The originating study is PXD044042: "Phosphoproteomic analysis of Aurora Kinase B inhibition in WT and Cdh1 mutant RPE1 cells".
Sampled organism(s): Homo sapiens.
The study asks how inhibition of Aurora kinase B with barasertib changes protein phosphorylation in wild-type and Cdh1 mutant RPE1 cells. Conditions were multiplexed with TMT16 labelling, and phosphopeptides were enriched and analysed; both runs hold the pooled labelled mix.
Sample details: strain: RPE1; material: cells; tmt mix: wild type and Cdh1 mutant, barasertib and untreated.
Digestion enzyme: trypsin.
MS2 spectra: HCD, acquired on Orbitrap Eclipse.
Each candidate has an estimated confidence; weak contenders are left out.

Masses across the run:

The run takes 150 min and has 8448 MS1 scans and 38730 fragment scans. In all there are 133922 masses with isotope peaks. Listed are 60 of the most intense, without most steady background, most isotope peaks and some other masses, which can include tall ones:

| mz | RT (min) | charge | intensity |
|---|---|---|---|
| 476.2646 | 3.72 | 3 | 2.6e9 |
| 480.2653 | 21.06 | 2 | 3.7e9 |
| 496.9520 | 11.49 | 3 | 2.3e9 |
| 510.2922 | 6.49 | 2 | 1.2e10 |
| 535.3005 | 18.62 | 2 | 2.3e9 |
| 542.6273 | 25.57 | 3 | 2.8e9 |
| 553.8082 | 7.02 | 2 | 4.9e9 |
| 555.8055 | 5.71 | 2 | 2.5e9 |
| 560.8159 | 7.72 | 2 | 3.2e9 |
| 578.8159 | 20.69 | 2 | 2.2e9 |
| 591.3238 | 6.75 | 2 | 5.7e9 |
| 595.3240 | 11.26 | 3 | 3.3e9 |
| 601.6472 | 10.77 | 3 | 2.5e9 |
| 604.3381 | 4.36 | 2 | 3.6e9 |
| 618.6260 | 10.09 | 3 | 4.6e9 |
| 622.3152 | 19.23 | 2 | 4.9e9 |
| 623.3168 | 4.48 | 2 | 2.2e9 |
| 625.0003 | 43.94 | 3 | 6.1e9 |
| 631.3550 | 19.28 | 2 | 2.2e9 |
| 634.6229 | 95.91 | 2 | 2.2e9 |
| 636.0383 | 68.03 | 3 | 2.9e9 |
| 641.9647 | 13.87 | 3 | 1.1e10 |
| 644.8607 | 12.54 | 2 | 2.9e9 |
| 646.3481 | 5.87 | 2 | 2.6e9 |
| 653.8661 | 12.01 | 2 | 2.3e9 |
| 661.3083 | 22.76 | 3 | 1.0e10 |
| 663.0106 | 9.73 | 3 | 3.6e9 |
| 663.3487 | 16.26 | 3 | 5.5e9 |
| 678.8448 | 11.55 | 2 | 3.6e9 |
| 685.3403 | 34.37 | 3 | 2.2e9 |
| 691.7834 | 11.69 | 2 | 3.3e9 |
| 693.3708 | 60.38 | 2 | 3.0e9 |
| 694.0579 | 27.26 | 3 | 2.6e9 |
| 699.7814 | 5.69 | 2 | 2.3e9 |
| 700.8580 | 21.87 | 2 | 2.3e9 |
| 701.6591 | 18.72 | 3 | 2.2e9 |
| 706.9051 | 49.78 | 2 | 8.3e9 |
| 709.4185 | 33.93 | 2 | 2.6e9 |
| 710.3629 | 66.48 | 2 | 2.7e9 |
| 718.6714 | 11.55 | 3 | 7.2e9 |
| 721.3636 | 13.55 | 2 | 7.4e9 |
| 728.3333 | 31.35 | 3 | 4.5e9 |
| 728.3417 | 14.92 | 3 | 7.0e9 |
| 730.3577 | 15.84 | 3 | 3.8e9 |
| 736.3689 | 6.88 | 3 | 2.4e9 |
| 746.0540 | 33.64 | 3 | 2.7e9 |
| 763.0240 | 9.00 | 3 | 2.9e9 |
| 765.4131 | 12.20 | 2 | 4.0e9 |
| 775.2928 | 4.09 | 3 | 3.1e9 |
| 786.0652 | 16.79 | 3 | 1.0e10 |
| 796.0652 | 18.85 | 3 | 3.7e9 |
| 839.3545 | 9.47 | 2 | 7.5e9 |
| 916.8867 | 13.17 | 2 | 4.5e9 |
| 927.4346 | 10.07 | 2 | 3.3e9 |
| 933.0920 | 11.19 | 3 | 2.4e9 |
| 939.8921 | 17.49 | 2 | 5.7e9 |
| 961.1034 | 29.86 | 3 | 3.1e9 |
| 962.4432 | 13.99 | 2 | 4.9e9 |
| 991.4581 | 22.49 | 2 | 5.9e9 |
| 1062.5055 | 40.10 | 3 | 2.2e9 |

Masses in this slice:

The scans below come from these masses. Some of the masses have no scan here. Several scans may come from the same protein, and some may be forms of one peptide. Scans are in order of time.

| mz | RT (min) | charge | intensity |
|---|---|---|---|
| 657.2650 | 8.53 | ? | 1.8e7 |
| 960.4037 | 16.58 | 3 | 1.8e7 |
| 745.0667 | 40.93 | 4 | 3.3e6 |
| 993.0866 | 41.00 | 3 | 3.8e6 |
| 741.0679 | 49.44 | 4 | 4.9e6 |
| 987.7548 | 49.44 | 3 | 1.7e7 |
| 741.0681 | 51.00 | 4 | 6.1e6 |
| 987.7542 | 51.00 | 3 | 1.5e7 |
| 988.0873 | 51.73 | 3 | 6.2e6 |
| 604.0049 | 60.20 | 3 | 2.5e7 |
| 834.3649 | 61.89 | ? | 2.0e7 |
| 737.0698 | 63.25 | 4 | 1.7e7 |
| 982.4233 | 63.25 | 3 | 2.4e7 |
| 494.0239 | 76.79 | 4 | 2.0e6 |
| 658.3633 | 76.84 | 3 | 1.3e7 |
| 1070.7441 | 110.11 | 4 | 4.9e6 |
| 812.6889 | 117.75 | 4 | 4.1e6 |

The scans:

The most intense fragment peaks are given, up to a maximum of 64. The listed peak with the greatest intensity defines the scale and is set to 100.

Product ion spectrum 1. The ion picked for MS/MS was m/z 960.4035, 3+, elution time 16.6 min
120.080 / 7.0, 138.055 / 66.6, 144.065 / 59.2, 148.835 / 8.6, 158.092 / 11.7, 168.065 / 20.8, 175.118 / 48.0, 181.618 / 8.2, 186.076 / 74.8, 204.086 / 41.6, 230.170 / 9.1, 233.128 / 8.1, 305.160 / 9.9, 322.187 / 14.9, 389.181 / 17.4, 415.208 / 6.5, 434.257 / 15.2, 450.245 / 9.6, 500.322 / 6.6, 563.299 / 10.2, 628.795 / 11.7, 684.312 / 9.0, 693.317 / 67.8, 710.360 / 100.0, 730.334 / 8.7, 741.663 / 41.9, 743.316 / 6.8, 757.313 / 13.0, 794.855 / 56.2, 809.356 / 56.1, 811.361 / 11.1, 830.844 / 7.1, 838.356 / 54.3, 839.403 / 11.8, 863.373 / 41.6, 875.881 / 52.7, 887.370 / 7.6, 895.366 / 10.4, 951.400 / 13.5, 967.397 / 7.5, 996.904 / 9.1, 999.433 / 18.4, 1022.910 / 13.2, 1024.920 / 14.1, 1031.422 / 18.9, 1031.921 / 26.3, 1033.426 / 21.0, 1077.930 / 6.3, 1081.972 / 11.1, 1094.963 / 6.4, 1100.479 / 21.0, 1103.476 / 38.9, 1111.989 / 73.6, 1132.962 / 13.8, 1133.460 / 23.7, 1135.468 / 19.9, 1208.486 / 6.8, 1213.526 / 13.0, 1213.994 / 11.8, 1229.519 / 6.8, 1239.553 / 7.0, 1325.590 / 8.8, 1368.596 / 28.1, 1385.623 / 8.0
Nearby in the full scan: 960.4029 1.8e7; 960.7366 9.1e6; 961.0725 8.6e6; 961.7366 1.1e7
Peak assignments: none
Sequences that fit: unidentified

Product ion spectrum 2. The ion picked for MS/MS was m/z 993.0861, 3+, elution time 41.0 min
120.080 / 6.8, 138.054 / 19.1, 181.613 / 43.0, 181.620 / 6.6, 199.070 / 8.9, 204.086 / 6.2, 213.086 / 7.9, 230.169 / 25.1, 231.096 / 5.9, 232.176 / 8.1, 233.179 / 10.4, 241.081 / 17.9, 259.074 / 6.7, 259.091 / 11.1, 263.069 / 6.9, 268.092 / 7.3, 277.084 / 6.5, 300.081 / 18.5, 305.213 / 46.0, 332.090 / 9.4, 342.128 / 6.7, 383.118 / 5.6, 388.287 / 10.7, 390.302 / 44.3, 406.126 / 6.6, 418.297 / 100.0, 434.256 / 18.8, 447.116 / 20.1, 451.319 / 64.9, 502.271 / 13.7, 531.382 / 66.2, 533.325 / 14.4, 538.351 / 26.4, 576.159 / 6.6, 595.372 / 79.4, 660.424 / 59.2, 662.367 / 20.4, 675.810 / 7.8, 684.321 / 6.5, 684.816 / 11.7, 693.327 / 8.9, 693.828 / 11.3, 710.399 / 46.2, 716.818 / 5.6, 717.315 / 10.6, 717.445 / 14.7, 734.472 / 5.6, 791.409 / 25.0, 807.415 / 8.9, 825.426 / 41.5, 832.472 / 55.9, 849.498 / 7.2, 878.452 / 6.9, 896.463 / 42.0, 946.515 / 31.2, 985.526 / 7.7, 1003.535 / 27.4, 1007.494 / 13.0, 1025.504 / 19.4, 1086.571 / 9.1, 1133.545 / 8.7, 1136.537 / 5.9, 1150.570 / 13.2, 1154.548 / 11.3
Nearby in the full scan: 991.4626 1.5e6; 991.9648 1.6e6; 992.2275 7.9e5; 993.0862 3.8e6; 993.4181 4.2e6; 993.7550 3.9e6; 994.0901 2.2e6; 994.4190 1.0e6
Peak assignments: 451.319 y1 | 538.351 y2 | 595.372 y3 | 710.399 y4 | 825.426 y5 | 896.463 y6 | 1025.504 y7 | 1154.548 y8 | 418.297 b1 | 531.382 b2 | 660.424 b3 | 717.445 b4 | 832.472 b5 | 946.515 b6 | 1003.535 b7 | 1150.570 b8 | 807.415 y5-H2O | 878.452 y6-H2O | 1007.494 y7-H2O | 1136.537 y8-H2O | 985.526 b7-H2O | 1086.571 b8-CH4SO | 1133.545 b8-NH3 | 390.302 a1 | 231.096 EE-CO internal | 241.081 EE-H2O internal | 259.074 M[+15.9949]E-H2O internal | 259.091 EE internal | 263.069 M[+15.9949]D internal | 277.084 M[+15.9949]E internal | 406.126 M[+15.9949]EE internal | 305.213 intact tag
Sequences that fit: {"[+304.2071]-ILEGDNGM[+15.9949]DS[+79.9663]DM[+15.9949]EEEADDGSK[+304.2071]": 0.99}
Protein: Caspase activity and apoptosis inhibitor 1 (CAAP1, Q9H8G2)

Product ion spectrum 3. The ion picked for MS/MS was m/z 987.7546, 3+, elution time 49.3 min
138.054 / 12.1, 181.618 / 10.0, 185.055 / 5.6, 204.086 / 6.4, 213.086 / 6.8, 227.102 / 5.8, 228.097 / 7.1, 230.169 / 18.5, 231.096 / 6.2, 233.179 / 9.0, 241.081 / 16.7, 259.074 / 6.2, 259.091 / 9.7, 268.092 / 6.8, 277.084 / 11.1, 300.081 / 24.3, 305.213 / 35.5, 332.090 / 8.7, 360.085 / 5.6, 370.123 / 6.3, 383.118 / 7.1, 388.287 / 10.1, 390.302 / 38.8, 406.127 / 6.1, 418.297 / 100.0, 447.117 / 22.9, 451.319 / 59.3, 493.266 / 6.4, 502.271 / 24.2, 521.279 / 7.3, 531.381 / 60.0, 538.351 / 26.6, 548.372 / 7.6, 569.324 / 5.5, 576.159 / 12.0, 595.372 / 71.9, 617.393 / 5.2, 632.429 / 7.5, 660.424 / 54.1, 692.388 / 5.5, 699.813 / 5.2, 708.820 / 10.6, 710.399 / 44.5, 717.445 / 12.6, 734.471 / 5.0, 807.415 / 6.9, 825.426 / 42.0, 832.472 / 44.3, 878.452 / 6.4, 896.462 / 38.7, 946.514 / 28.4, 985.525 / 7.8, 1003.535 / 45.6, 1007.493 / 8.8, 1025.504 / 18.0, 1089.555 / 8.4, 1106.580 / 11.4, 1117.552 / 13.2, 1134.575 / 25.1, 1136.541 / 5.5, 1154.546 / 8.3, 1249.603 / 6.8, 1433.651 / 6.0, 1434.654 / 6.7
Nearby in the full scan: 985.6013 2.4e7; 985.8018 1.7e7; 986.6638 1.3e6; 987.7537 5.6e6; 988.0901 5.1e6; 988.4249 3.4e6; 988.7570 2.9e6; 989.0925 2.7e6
Against scan 2, this peptide measures about 15.99 Da lighter. Shared peaks include that scan's y1, y2, y3, y4, y5, y6, y7 and y8. Moved by the same mass: that scan's b8 to 1134.575.
Peak assignments: 451.319 y1 | 538.351 y2 | 595.372 y3 | 710.399 y4 | 825.426 y5 | 896.462 y6 | 1025.504 y7 | 1154.546 y8 | 418.297 b1 | 531.381 b2 | 660.424 b3 | 717.445 b4 | 832.472 b5 | 946.514 b6 | 1003.535 b7 | 1134.575 b8 | 1249.603 b9 | 692.388 y4-H2O | 807.415 y5-H2O | 878.452 y6-H2O | 1007.493 y7-H2O | 1136.541 y8-H2O | 985.525 b7-H2O | 1117.552 b8-NH3 | 1433.651 b11-H3PO4 | 390.302 a1 | 632.429 a3 | 1106.580 a8 | 231.096 EE-CO internal | 241.081 EE-H2O internal | 259.074 M[+15.9949]E-H2O internal | 259.091 EE internal | 277.084 M[+15.9949]E internal | 406.127 M[+15.9949]EE internal | 305.213 intact tag | 1434.654 b11-H3PO4 iso1
Sequences that fit: {"[+304.2071]-ILEGDNGMDS[+79.9663]DM[+15.9949]EEEADDGSK[+304.2071]": 0.99}
Protein: Caspase activity and apoptosis inhibitor 1 (CAAP1, Q9H8G2)

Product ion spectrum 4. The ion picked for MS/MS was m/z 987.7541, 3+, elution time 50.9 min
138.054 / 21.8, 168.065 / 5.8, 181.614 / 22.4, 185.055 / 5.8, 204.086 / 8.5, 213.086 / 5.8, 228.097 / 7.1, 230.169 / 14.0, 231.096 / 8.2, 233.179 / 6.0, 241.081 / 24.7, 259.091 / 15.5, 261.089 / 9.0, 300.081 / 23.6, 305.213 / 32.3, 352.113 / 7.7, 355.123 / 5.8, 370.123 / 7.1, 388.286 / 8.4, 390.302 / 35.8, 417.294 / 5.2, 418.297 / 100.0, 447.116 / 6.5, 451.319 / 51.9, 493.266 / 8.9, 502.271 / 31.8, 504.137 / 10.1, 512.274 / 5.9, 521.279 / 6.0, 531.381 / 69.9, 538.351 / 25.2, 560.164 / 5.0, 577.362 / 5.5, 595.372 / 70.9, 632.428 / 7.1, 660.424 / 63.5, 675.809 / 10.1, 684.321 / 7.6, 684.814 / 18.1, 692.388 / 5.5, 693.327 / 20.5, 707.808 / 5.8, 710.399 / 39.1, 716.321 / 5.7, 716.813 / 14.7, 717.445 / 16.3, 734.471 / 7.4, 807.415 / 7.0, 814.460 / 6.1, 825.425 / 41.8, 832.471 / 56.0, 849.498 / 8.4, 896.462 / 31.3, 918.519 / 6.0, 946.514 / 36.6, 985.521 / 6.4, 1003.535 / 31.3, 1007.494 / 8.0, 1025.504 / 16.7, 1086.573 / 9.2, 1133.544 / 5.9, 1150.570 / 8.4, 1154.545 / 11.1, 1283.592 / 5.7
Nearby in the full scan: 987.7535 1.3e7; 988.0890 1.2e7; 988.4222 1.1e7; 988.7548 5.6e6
Same precursor as scan 3, but 2 min later. A modification may sit on another residue here, which would move the fragments between the two sites. Recurring here: that scan's y1, y2, y3, y4, y5, y6, y7 and y8.
Peak assignments: 451.319 y1 | 538.351 y2 | 595.372 y3 | 710.399 y4 | 825.425 y5 | 896.462 y6 | 1025.504 y7 | 1154.545 y8 | 1283.592 y9 | 418.297 b1 | 531.381 b2 | 660.424 b3 | 717.445 b4 | 832.471 b5 | 946.514 b6 | 1003.535 b7 | 1150.570 b8 | 577.362 y3-H2O | 692.388 y4-H2O | 807.415 y5-H2O | 1007.494 y7-H2O | 814.460 b5-H2O | 985.521 b7-H2O | 1086.573 b8-CH4SO | 1133.544 b8-NH3 | 390.302 a1 | 632.428 a3 | 918.519 a6 | 231.096 EE-CO internal | 241.081 EE-H2O internal | 259.091 EE internal | 261.089 ME internal | 305.213 intact tag
Sequences that fit: {"[+304.2071]-ILEGDNGM[+15.9949]DS[+79.9663]DMEEEADDGSK[+304.2071]": 0.95, "[+304.2071]-ILEGDNGMDS[+79.9663]DM[+15.9949]EEEADDGSK[+304.2071]": 0.05}
Same sequence; the site is what is uncertain.
Protein: Caspase activity and apoptosis inhibitor 1 (CAAP1, Q9H8G2)

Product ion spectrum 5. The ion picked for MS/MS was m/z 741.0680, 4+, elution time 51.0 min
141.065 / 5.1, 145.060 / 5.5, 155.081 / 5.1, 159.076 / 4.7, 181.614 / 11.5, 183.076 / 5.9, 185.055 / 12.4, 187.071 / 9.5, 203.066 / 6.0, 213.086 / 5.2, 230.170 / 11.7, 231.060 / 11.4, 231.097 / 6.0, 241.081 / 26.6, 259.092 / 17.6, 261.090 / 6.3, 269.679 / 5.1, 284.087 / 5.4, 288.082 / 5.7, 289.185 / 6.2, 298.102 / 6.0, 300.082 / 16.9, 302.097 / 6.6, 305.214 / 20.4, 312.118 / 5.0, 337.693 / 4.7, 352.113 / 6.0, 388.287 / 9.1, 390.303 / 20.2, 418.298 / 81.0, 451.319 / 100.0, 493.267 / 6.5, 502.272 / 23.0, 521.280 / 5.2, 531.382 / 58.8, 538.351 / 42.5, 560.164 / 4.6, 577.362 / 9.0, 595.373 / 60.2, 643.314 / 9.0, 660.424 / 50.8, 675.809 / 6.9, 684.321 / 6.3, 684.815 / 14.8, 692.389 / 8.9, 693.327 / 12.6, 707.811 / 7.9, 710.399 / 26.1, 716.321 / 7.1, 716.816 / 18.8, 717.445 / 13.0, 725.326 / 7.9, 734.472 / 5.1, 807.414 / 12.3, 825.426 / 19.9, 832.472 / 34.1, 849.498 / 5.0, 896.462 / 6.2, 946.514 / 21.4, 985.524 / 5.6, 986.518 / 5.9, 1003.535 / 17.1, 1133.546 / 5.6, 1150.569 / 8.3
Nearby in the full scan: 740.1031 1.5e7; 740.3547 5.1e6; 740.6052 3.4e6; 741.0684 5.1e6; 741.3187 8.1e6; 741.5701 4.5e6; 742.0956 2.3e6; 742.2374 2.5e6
The same neutral mass as scan 3, in a different charge state, but 2 min later. A modification may sit on another residue here, which would move the fragments between the two sites. The peaks in common include scan 3's b6, b7, y1, y2, y3, y4, y5 and y6.
Peak assignments: 451.319 y1 | 538.351 y2 | 269.679 y2²⁺ | 595.373 y3 | 710.399 y4 | 825.426 y5 | 896.462 y6 | 418.298 b1 | 531.382 b2 | 660.424 b3 | 717.445 b4 | 832.472 b5 | 946.514 b6 | 1003.535 b7 | 1150.569 b8 | 577.362 y3-H2O | 289.185 y3-H2O²⁺ | 692.389 y4-H2O | 807.414 y5-H2O | 985.524 b7-H2O | 986.518 b7-NH3 | 1133.546 b8-NH3 | 390.303 a1 | 145.060 GS internal | 159.076 EG-CO internal | 187.071 EG internal | 203.066 DD-CO internal | 231.060 DD internal | 231.097 EE-CO internal | 241.081 EE-H2O internal | 259.092 EE internal | 261.090 ME internal | 284.087 EGD-H2O internal | 288.082 DDG internal | 302.097 EGD internal | 305.214 intact tag
Sequences that fit: {"[+304.2071]-ILEGDNGM[+15.9949]DS[+79.9663]DMEEEADDGSK[+304.2071]": 0.95}
Protein: Caspase activity and apoptosis inhibitor 1 (CAAP1, Q9H8G2)

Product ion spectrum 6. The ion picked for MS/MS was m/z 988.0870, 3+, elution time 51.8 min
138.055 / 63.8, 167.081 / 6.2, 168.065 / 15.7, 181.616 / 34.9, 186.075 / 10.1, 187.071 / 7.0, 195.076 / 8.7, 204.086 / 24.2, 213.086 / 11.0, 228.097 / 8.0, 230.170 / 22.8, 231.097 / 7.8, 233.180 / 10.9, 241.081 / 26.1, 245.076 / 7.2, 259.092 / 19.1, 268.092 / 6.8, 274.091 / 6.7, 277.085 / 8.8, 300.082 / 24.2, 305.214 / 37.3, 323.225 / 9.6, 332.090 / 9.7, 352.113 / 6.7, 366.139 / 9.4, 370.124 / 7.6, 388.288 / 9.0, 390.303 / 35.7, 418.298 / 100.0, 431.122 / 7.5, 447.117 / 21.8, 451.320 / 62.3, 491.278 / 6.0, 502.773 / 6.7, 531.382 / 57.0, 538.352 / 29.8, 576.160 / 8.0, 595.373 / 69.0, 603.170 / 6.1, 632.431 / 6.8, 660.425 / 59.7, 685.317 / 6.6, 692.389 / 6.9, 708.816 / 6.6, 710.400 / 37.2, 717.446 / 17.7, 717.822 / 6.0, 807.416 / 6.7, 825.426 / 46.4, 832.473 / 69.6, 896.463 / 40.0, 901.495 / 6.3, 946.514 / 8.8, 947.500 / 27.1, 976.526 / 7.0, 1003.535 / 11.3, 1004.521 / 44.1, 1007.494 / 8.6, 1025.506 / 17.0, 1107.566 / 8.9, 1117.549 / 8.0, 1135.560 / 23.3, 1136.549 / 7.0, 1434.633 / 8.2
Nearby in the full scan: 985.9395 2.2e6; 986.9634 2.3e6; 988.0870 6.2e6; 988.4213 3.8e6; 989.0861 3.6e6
Against scan 5, the neutral mass is about 1.00 Da heavier. The peaks in common include that scan's b4, b5, y1, y2, y3, y4, y5 and y6. Moved by the same mass: that scan's b6 to 947.500, b7 to 1004.521.
Peak assignments: 451.320 y1 | 538.352 y2 | 595.373 y3 | 710.400 y4 | 825.426 y5 | 896.463 y6 | 1025.506 y7 | 418.298 b1 | 531.382 b2 | 660.425 b3 | 717.446 b4 | 832.473 b5 | 947.500 b6 | 1004.521 b7 | 1135.560 b8 | 692.389 y4-H2O | 807.416 y5-H2O | 1007.494 y7-H2O | 1117.549 b8-H2O | 1434.633 b11-H3PO4 | 390.303 a1 | 632.431 a3 | 976.526 a7 | 1107.566 a8 | 187.071 EG internal | 231.097 EE-CO internal | 241.081 EE-H2O internal | 259.092 EE internal | 277.085 M[+15.9949]E internal | 305.214 intact tag
Sequences that fit: {"[+304.2071]-ILEGDN[+0.9840]GMDS[+79.9663]DM[+15.9949]EEEADDGSK[+304.2071]": 0.90}
Protein: Caspase activity and apoptosis inhibitor 1 (CAAP1, Q9H8G2)

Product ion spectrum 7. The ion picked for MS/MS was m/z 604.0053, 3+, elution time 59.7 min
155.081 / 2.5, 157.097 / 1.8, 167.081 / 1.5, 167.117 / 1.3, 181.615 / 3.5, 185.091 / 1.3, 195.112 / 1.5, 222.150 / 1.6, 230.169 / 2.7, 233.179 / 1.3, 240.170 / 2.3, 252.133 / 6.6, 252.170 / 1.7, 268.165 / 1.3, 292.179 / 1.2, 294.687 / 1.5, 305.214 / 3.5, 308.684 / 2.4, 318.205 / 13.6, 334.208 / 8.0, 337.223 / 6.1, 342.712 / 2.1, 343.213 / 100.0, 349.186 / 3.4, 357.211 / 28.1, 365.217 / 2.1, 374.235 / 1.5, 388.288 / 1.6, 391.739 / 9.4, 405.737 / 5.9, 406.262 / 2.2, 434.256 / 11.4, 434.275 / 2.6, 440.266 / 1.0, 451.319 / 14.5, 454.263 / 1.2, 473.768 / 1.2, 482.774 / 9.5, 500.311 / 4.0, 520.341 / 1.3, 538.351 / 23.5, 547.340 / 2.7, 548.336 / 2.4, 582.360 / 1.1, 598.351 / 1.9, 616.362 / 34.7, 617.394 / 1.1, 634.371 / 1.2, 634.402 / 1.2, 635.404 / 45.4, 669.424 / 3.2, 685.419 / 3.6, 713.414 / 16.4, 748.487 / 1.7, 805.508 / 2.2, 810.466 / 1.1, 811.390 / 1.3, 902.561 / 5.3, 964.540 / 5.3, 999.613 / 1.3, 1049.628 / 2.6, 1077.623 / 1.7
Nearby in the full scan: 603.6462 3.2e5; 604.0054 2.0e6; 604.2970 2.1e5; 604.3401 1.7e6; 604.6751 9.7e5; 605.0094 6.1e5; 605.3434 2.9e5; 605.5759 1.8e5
Peak assignments: 451.319 y1 | 538.351 y2 | 635.404 y3 | 318.205 y3²⁺ | 748.487 y4 | 805.508 y5 | 902.561 y6 | 999.613 y7 | 500.311 y7²⁺ | 434.256 b1 | 547.340 b2 | 811.390 b4 | 520.341 y2-H2O | 617.394 y3-H2O | 616.362 b3-H3PO4 | 713.414 b4-H3PO4 | 810.466 b5-H3PO4 | 964.540 b7-H3PO4 | 1077.623 b8-H3PO4 | 406.262 a1 | 155.081 PG internal | 157.097 PS-CO internal | 167.081 PS-H2O internal | 167.117 PP-CO internal | 185.091 PS internal | 195.112 PP internal | 252.133 PPG internal | 268.165 PGL internal | 349.186 PPPG internal | 365.217 PPGL internal | 305.214 intact tag
Sequences that fit: {"[+304.2071]-ELS[+79.9663]PPPGLPSK[+304.2071]": 0.99}
Protein: Kinesin-like protein KIF21A (KIF21A, Q7Z4S6)

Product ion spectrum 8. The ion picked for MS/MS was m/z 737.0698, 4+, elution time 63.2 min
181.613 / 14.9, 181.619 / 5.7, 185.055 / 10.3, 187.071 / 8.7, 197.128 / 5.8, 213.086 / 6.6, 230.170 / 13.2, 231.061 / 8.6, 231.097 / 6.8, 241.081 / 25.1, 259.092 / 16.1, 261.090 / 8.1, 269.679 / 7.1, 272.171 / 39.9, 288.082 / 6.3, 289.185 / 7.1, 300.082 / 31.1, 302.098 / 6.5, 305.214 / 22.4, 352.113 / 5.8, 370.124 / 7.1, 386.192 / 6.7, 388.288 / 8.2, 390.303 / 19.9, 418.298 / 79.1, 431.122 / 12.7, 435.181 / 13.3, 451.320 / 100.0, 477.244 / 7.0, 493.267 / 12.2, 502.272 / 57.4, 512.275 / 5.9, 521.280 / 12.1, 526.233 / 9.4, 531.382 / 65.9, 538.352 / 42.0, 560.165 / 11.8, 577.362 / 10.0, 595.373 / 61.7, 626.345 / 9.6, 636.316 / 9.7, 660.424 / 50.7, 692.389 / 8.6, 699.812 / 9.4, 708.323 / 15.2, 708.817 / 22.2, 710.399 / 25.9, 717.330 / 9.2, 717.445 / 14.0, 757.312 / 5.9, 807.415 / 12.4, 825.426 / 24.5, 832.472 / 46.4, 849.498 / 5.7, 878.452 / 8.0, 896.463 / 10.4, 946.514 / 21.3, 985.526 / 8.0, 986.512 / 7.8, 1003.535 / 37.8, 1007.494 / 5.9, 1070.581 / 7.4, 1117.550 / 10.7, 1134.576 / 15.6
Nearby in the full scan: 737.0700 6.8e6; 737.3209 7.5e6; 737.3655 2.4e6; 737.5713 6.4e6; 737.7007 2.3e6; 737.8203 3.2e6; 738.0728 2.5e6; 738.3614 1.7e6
Against scan 4, the neutral mass is about 15.99 Da lighter. The peaks in common include scan 4's b6, b7, y1, y2, y3, y4, y5 and y6. Moved by the same mass: scan 4's b8 to 1134.576.
Peak assignments: 451.320 y1 | 538.352 y2 | 269.679 y2²⁺ | 595.373 y3 | 710.399 y4 | 825.426 y5 | 896.463 y6 | 418.298 b1 | 531.382 b2 | 660.424 b3 | 717.445 b4 | 832.472 b5 | 946.514 b6 | 1003.535 b7 | 1134.576 b8 | 577.362 y3-H2O | 289.185 y3-H2O²⁺ | 692.389 y4-H2O | 807.415 y5-H2O | 878.452 y6-H2O | 1007.494 y7-H2O | 985.526 b7-H2O | 986.512 b7-NH3 | 1117.550 b8-NH3 | 390.303 a1 | 187.071 EG internal | 231.061 DD internal | 231.097 EE-CO internal | 241.081 EE-H2O internal | 259.092 EE internal | 261.090 ME internal | 288.082 DDG internal | 302.098 EGD internal | 305.214 intact tag
Sequences that fit: {"[+304.2071]-ILEGDNGMDS[+79.9663]DMEEEADDGSK[+304.2071]": 0.99}
Protein: Caspase activity and apoptosis inhibitor 1 (CAAP1, Q9H8G2)

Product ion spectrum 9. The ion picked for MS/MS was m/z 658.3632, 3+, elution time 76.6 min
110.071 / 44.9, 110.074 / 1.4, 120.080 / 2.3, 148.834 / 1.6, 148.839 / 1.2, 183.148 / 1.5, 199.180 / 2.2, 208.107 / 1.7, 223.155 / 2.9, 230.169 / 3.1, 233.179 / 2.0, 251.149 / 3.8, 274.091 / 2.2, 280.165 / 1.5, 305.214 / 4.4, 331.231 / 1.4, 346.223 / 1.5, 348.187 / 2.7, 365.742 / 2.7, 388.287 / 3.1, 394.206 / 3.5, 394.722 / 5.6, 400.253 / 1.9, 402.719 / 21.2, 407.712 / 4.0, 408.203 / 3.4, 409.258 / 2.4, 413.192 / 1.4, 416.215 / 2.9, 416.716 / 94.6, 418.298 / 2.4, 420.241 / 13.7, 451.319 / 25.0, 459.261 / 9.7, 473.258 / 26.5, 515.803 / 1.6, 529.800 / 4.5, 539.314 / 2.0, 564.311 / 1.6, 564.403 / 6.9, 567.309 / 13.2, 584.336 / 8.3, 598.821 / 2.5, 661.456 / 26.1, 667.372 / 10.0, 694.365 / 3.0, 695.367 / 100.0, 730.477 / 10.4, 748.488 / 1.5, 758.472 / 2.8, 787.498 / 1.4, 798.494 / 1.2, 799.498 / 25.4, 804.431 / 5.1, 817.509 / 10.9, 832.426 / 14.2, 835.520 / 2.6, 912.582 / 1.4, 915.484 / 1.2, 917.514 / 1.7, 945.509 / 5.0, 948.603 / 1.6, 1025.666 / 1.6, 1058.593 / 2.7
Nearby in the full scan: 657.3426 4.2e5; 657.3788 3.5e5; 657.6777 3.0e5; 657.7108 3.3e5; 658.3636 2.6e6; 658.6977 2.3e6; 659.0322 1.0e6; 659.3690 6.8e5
Peak assignments: 451.319 y1 | 564.403 y2 | 661.456 y3 | 331.231 y3²⁺ | 748.488 y4 | 915.484 y5 | 420.241 b1 | 567.309 b2 | 695.367 b3 | 832.426 b4 | 416.716 b4²⁺ | 945.509 b5 | 473.258 b5²⁺ | 1058.593 b6 | 529.800 b6²⁺ | 730.477 y4-H2O | 365.742 y4-H2O²⁺ | 817.509 y5-H3PO4 | 409.258 y5-H3PO4²⁺ | 407.712 b4-H2O²⁺ | 408.203 b4-NH3²⁺ | 564.311 b7-H3PO4²⁺ | 539.314 a2 | 667.372 a3 | 804.431 a4 | 917.514 a5 | 223.155 HL-CO internal | 251.149 HL internal | 413.192 FQH internal | 110.071 imm(H) | 120.080 imm(F) | 305.214 intact tag
Sequences that fit: {"[+304.2071]-DFQHLIS[+79.9663]SPLK[+304.2071]": 0.55, "[+304.2071]-DFQHLISS[+79.9663]PLK[+304.2071]": 0.40}
Same sequence; the site is what is uncertain.
Protein: Transcription termination factor 1 (TTF1, Q15361)

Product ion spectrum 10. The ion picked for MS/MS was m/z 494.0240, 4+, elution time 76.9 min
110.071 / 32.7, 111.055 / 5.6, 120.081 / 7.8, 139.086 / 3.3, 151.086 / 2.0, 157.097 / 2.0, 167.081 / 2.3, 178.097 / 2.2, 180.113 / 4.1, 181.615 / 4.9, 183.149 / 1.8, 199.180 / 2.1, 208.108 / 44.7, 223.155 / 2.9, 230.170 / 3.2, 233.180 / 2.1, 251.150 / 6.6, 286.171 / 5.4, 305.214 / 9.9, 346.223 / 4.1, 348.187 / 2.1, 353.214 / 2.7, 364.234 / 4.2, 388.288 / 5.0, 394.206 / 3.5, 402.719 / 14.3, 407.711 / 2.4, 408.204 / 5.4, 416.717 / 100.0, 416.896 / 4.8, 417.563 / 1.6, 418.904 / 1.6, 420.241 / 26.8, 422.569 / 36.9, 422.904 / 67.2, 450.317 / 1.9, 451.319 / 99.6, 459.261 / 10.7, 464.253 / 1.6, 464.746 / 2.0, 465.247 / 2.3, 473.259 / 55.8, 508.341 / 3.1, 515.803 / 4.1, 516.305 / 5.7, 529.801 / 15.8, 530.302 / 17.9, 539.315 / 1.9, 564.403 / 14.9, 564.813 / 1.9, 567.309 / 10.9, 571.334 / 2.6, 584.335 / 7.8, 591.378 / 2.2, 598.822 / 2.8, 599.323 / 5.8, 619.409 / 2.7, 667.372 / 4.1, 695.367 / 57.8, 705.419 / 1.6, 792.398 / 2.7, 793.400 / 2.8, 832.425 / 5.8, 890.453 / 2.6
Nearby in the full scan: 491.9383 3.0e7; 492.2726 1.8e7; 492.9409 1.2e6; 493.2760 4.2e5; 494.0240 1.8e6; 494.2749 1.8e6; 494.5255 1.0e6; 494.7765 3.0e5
Peak assignments: 451.319 y1 | 564.403 y2 | 571.334 y7²⁺ | 420.241 b1 | 567.309 b2 | 695.367 b3 | 832.425 b4 | 416.717 b4²⁺ | 473.259 b5²⁺ | 529.801 b6²⁺ | 407.711 b4-H2O²⁺ | 408.204 b4-NH3²⁺ | 464.253 b5-H2O²⁺ | 464.746 b5-NH3²⁺ | 539.315 a2 | 667.372 a3 | 223.155 HL-CO internal | 251.150 HL internal | 364.234 HLI internal | 110.071 imm(H) | 120.081 imm(F) | 305.214 intact tag | 465.247 b5-NH3²⁺ iso1 | 530.302 b6²⁺ iso1
Sequences that fit: {"[+304.2071]-DFQHLISS[+79.9663]PLK[+304.2071]": 0.60, "[+304.2071]-DFQHLIS[+79.9663]SPLK[+304.2071]": 0.35}
Same sequence; the site is what is uncertain.
Protein: Transcription termination factor 1 (TTF1, Q15361)

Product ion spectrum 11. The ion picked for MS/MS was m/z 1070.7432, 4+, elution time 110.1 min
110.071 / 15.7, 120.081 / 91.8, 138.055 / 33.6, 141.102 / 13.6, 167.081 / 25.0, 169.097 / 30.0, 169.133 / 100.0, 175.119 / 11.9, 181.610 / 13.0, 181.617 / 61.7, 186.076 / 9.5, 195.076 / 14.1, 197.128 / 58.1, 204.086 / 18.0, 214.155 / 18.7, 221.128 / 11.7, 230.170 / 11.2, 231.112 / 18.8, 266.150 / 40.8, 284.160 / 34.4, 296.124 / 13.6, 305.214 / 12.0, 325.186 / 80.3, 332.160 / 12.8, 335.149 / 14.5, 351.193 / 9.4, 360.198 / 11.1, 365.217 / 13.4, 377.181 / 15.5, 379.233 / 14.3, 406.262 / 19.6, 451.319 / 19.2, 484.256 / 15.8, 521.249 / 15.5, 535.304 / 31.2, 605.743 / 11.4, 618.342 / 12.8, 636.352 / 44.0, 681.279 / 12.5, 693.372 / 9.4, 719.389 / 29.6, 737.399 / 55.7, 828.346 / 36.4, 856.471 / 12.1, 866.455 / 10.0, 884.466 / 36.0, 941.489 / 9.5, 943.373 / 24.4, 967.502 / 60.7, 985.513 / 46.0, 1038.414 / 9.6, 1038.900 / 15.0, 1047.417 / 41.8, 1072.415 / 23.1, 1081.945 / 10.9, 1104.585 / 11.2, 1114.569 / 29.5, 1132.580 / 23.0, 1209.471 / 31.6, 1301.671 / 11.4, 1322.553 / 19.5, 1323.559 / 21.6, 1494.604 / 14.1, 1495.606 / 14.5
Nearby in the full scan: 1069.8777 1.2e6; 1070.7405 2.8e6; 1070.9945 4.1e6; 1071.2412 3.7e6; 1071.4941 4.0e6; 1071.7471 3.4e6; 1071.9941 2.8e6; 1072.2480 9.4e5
Peak assignments: 175.119 y1 | 335.149 y2 | 521.249 y4 | 681.279 y5 | 828.346 y6 | 943.373 y7 | 1072.415 y8 | 1209.471 y9 | 1322.553 y10 | 1494.604 y12 | 406.262 b1 | 535.304 b2 | 636.352 b3 | 737.399 b4 | 884.466 b5 | 985.513 b6 | 1132.580 b7 | 618.342 b3-H2O | 719.389 b4-H2O | 866.455 b5-H2O | 967.502 b6-H2O | 1114.569 b7-H2O | 856.471 a5 | 1104.585 a7 | 141.102 PA-CO internal | 169.097 PA internal | 169.133 PV-CO internal | 197.128 PV internal | 266.150 PAP internal | 284.160 PVS internal | 325.186 PVQ internal | 365.217 PAPV internal | 110.071 imm(H) | 120.081 imm(F) | 305.214 intact tag | 1323.559 y10 iso1 | 1495.606 y12 iso1
Sequences that fit: {"[+304.2071]-TETTFTFPAPVQPVSLPS[+79.9663]PTSTDGDIHEDFC[+57.0215]SVC[+57.0215]R": 0.50, "[+304.2071]-TETTFTFPAPVQPVS[+79.9663]LPSPTSTDGDIHEDFC[+57.0215]SVC[+57.0215]R": 0.15, "[+304.2071]-TETTFTFPAPVQPVSLPSPTS[+79.9663]TDGDIHEDFC[+57.0215]SVC[+57.0215]R": 0.15, "[+304.2071]-TETTFTFPAPVQPVSLPSPT[+79.9663]STDGDIHEDFC[+57.0215]SVC[+57.0215]R": 0.10}
Same sequence; the site is what is uncertain.
Protein: PHD finger protein 21A (PHF21A, Q96BD5)

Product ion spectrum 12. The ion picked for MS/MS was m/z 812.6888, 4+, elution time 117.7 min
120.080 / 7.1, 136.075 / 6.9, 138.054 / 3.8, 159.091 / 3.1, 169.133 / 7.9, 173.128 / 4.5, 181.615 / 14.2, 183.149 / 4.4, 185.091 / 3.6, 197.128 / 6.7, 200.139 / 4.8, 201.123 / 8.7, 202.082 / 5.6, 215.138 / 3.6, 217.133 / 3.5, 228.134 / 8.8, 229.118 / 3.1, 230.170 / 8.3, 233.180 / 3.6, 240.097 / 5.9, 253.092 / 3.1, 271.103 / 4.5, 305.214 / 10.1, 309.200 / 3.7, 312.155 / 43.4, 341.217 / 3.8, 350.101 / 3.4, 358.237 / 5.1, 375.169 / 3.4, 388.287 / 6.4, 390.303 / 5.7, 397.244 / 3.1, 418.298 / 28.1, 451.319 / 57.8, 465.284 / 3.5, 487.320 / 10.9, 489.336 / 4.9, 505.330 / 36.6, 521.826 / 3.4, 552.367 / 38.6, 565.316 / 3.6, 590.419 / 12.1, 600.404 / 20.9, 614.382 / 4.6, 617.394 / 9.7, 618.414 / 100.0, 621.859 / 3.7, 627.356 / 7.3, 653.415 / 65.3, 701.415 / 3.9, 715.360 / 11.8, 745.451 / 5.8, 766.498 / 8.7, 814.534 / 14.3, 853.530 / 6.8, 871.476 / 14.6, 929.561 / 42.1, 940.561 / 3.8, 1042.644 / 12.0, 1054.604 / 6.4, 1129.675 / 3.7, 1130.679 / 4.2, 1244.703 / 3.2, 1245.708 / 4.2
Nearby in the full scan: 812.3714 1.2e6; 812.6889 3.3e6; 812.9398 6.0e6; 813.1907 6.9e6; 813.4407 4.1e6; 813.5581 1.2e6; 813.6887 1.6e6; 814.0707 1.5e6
Peak assignments: 451.319 y1 | 552.367 y2 | 653.415 y3 | 766.498 y4 | 853.530 y5 | 940.561 y6 | 1054.604 y7 | 418.298 b1 | 505.330 b2 | 618.414 b3 | 814.534 b5 | 929.561 b6 | 1042.644 b7 | 1129.675 b8 | 1244.703 b9 | 745.451 y11-H2O²⁺ | 487.320 b2-H2O | 600.404 b3-H2O | 390.303 a1 | 590.419 a3 | 169.133 PV-CO internal | 173.128 SI-CO internal | 197.128 PV internal | 200.139 LN-CO internal | 201.123 SI internal | 202.082 NS internal | 215.138 IT internal | 228.134 LN internal | 229.118 DI internal | 312.155 PVD internal | 341.217 LNI internal | 350.101 SDM[+15.9949] internal | 375.169 M[+15.9949]LN internal | 397.244 SIPV internal | 305.214 intact tag | 1130.679 b8 iso1 | 1245.708 b9 iso1
Sequences that fit: {"[+304.2071]-ISIPVDISDSDM[+15.9949]M[+15.9949]LNIINSSITTK[+304.2071]": 0.99}
Protein: T-complex protein 1 subunit gamma (CCT3, P49368)

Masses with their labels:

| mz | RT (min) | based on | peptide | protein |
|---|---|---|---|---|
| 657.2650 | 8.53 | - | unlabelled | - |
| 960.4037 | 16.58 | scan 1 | unlabelled | - |
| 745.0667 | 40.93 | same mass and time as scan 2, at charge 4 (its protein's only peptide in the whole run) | [+304.2071]-ILEGDNGM[+15.9949]DS[+79.9663]DM[+15.9949]EEEADDGSK[+304.2071] | CAAP1 (rests on one peptide) |
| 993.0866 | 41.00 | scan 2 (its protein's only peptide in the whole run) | [+304.2071]-ILEGDNGM[+15.9949]DS[+79.9663]DM[+15.9949]EEEADDGSK[+304.2071] | CAAP1 (rests on one peptide) |
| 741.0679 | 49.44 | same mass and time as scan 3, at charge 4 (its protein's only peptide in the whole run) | [+304.2071]-ILEGDNGMDS[+79.9663]DM[+15.9949]EEEADDGSK[+304.2071] | CAAP1 (rests on one peptide) |
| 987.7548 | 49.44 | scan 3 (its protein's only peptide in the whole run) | [+304.2071]-ILEGDNGMDS[+79.9663]DM[+15.9949]EEEADDGSK[+304.2071] | CAAP1 (rests on one peptide) |
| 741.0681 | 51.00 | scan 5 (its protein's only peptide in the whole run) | [+304.2071]-ILEGDNGM[+15.9949]DS[+79.9663]DMEEEADDGSK[+304.2071] | CAAP1 (rests on one peptide) |
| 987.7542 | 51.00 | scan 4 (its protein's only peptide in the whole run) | [+304.2071]-ILEGDNGM[+15.9949]DS[+79.9663]DMEEEADDGSK[+304.2071] (site uncertain) | CAAP1 (rests on one peptide) |
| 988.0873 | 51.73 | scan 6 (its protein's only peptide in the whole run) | [+304.2071]-ILEGDN[+0.9840]GMDS[+79.9663]DM[+15.9949]EEEADDGSK[+304.2071] | CAAP1 (rests on one peptide) |
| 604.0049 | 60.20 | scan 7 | [+304.2071]-ELS[+79.9663]PPPGLPSK[+304.2071] | KIF21A |
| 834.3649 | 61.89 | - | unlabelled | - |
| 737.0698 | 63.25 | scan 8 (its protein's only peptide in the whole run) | [+304.2071]-ILEGDNGMDS[+79.9663]DMEEEADDGSK[+304.2071] | CAAP1 (rests on one peptide) |
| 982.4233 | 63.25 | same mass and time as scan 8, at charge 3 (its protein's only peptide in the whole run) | [+304.2071]-ILEGDNGMDS[+79.9663]DMEEEADDGSK[+304.2071] | CAAP1 (rests on one peptide) |
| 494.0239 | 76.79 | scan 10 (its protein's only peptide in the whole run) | [+304.2071]-DFQHLISS[+79.9663]PLK[+304.2071] (site uncertain) | TTF1 (rests on one peptide) |
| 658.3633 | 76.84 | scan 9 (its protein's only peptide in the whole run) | [+304.2071]-DFQHLIS[+79.9663]SPLK[+304.2071] (site uncertain) | TTF1 (rests on one peptide) |
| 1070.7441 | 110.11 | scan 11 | [+304.2071]-TETTFTFPAPVQPVSLPS[+79.9663]PTSTDGDIHEDFC[+57.0215]SVC[+57.0215]R (site uncertain) | PHF21A |
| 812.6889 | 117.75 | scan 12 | [+304.2071]-ISIPVDISDSDM[+15.9949]M[+15.9949]LNIINSSITTK[+304.2071] | CCT3 |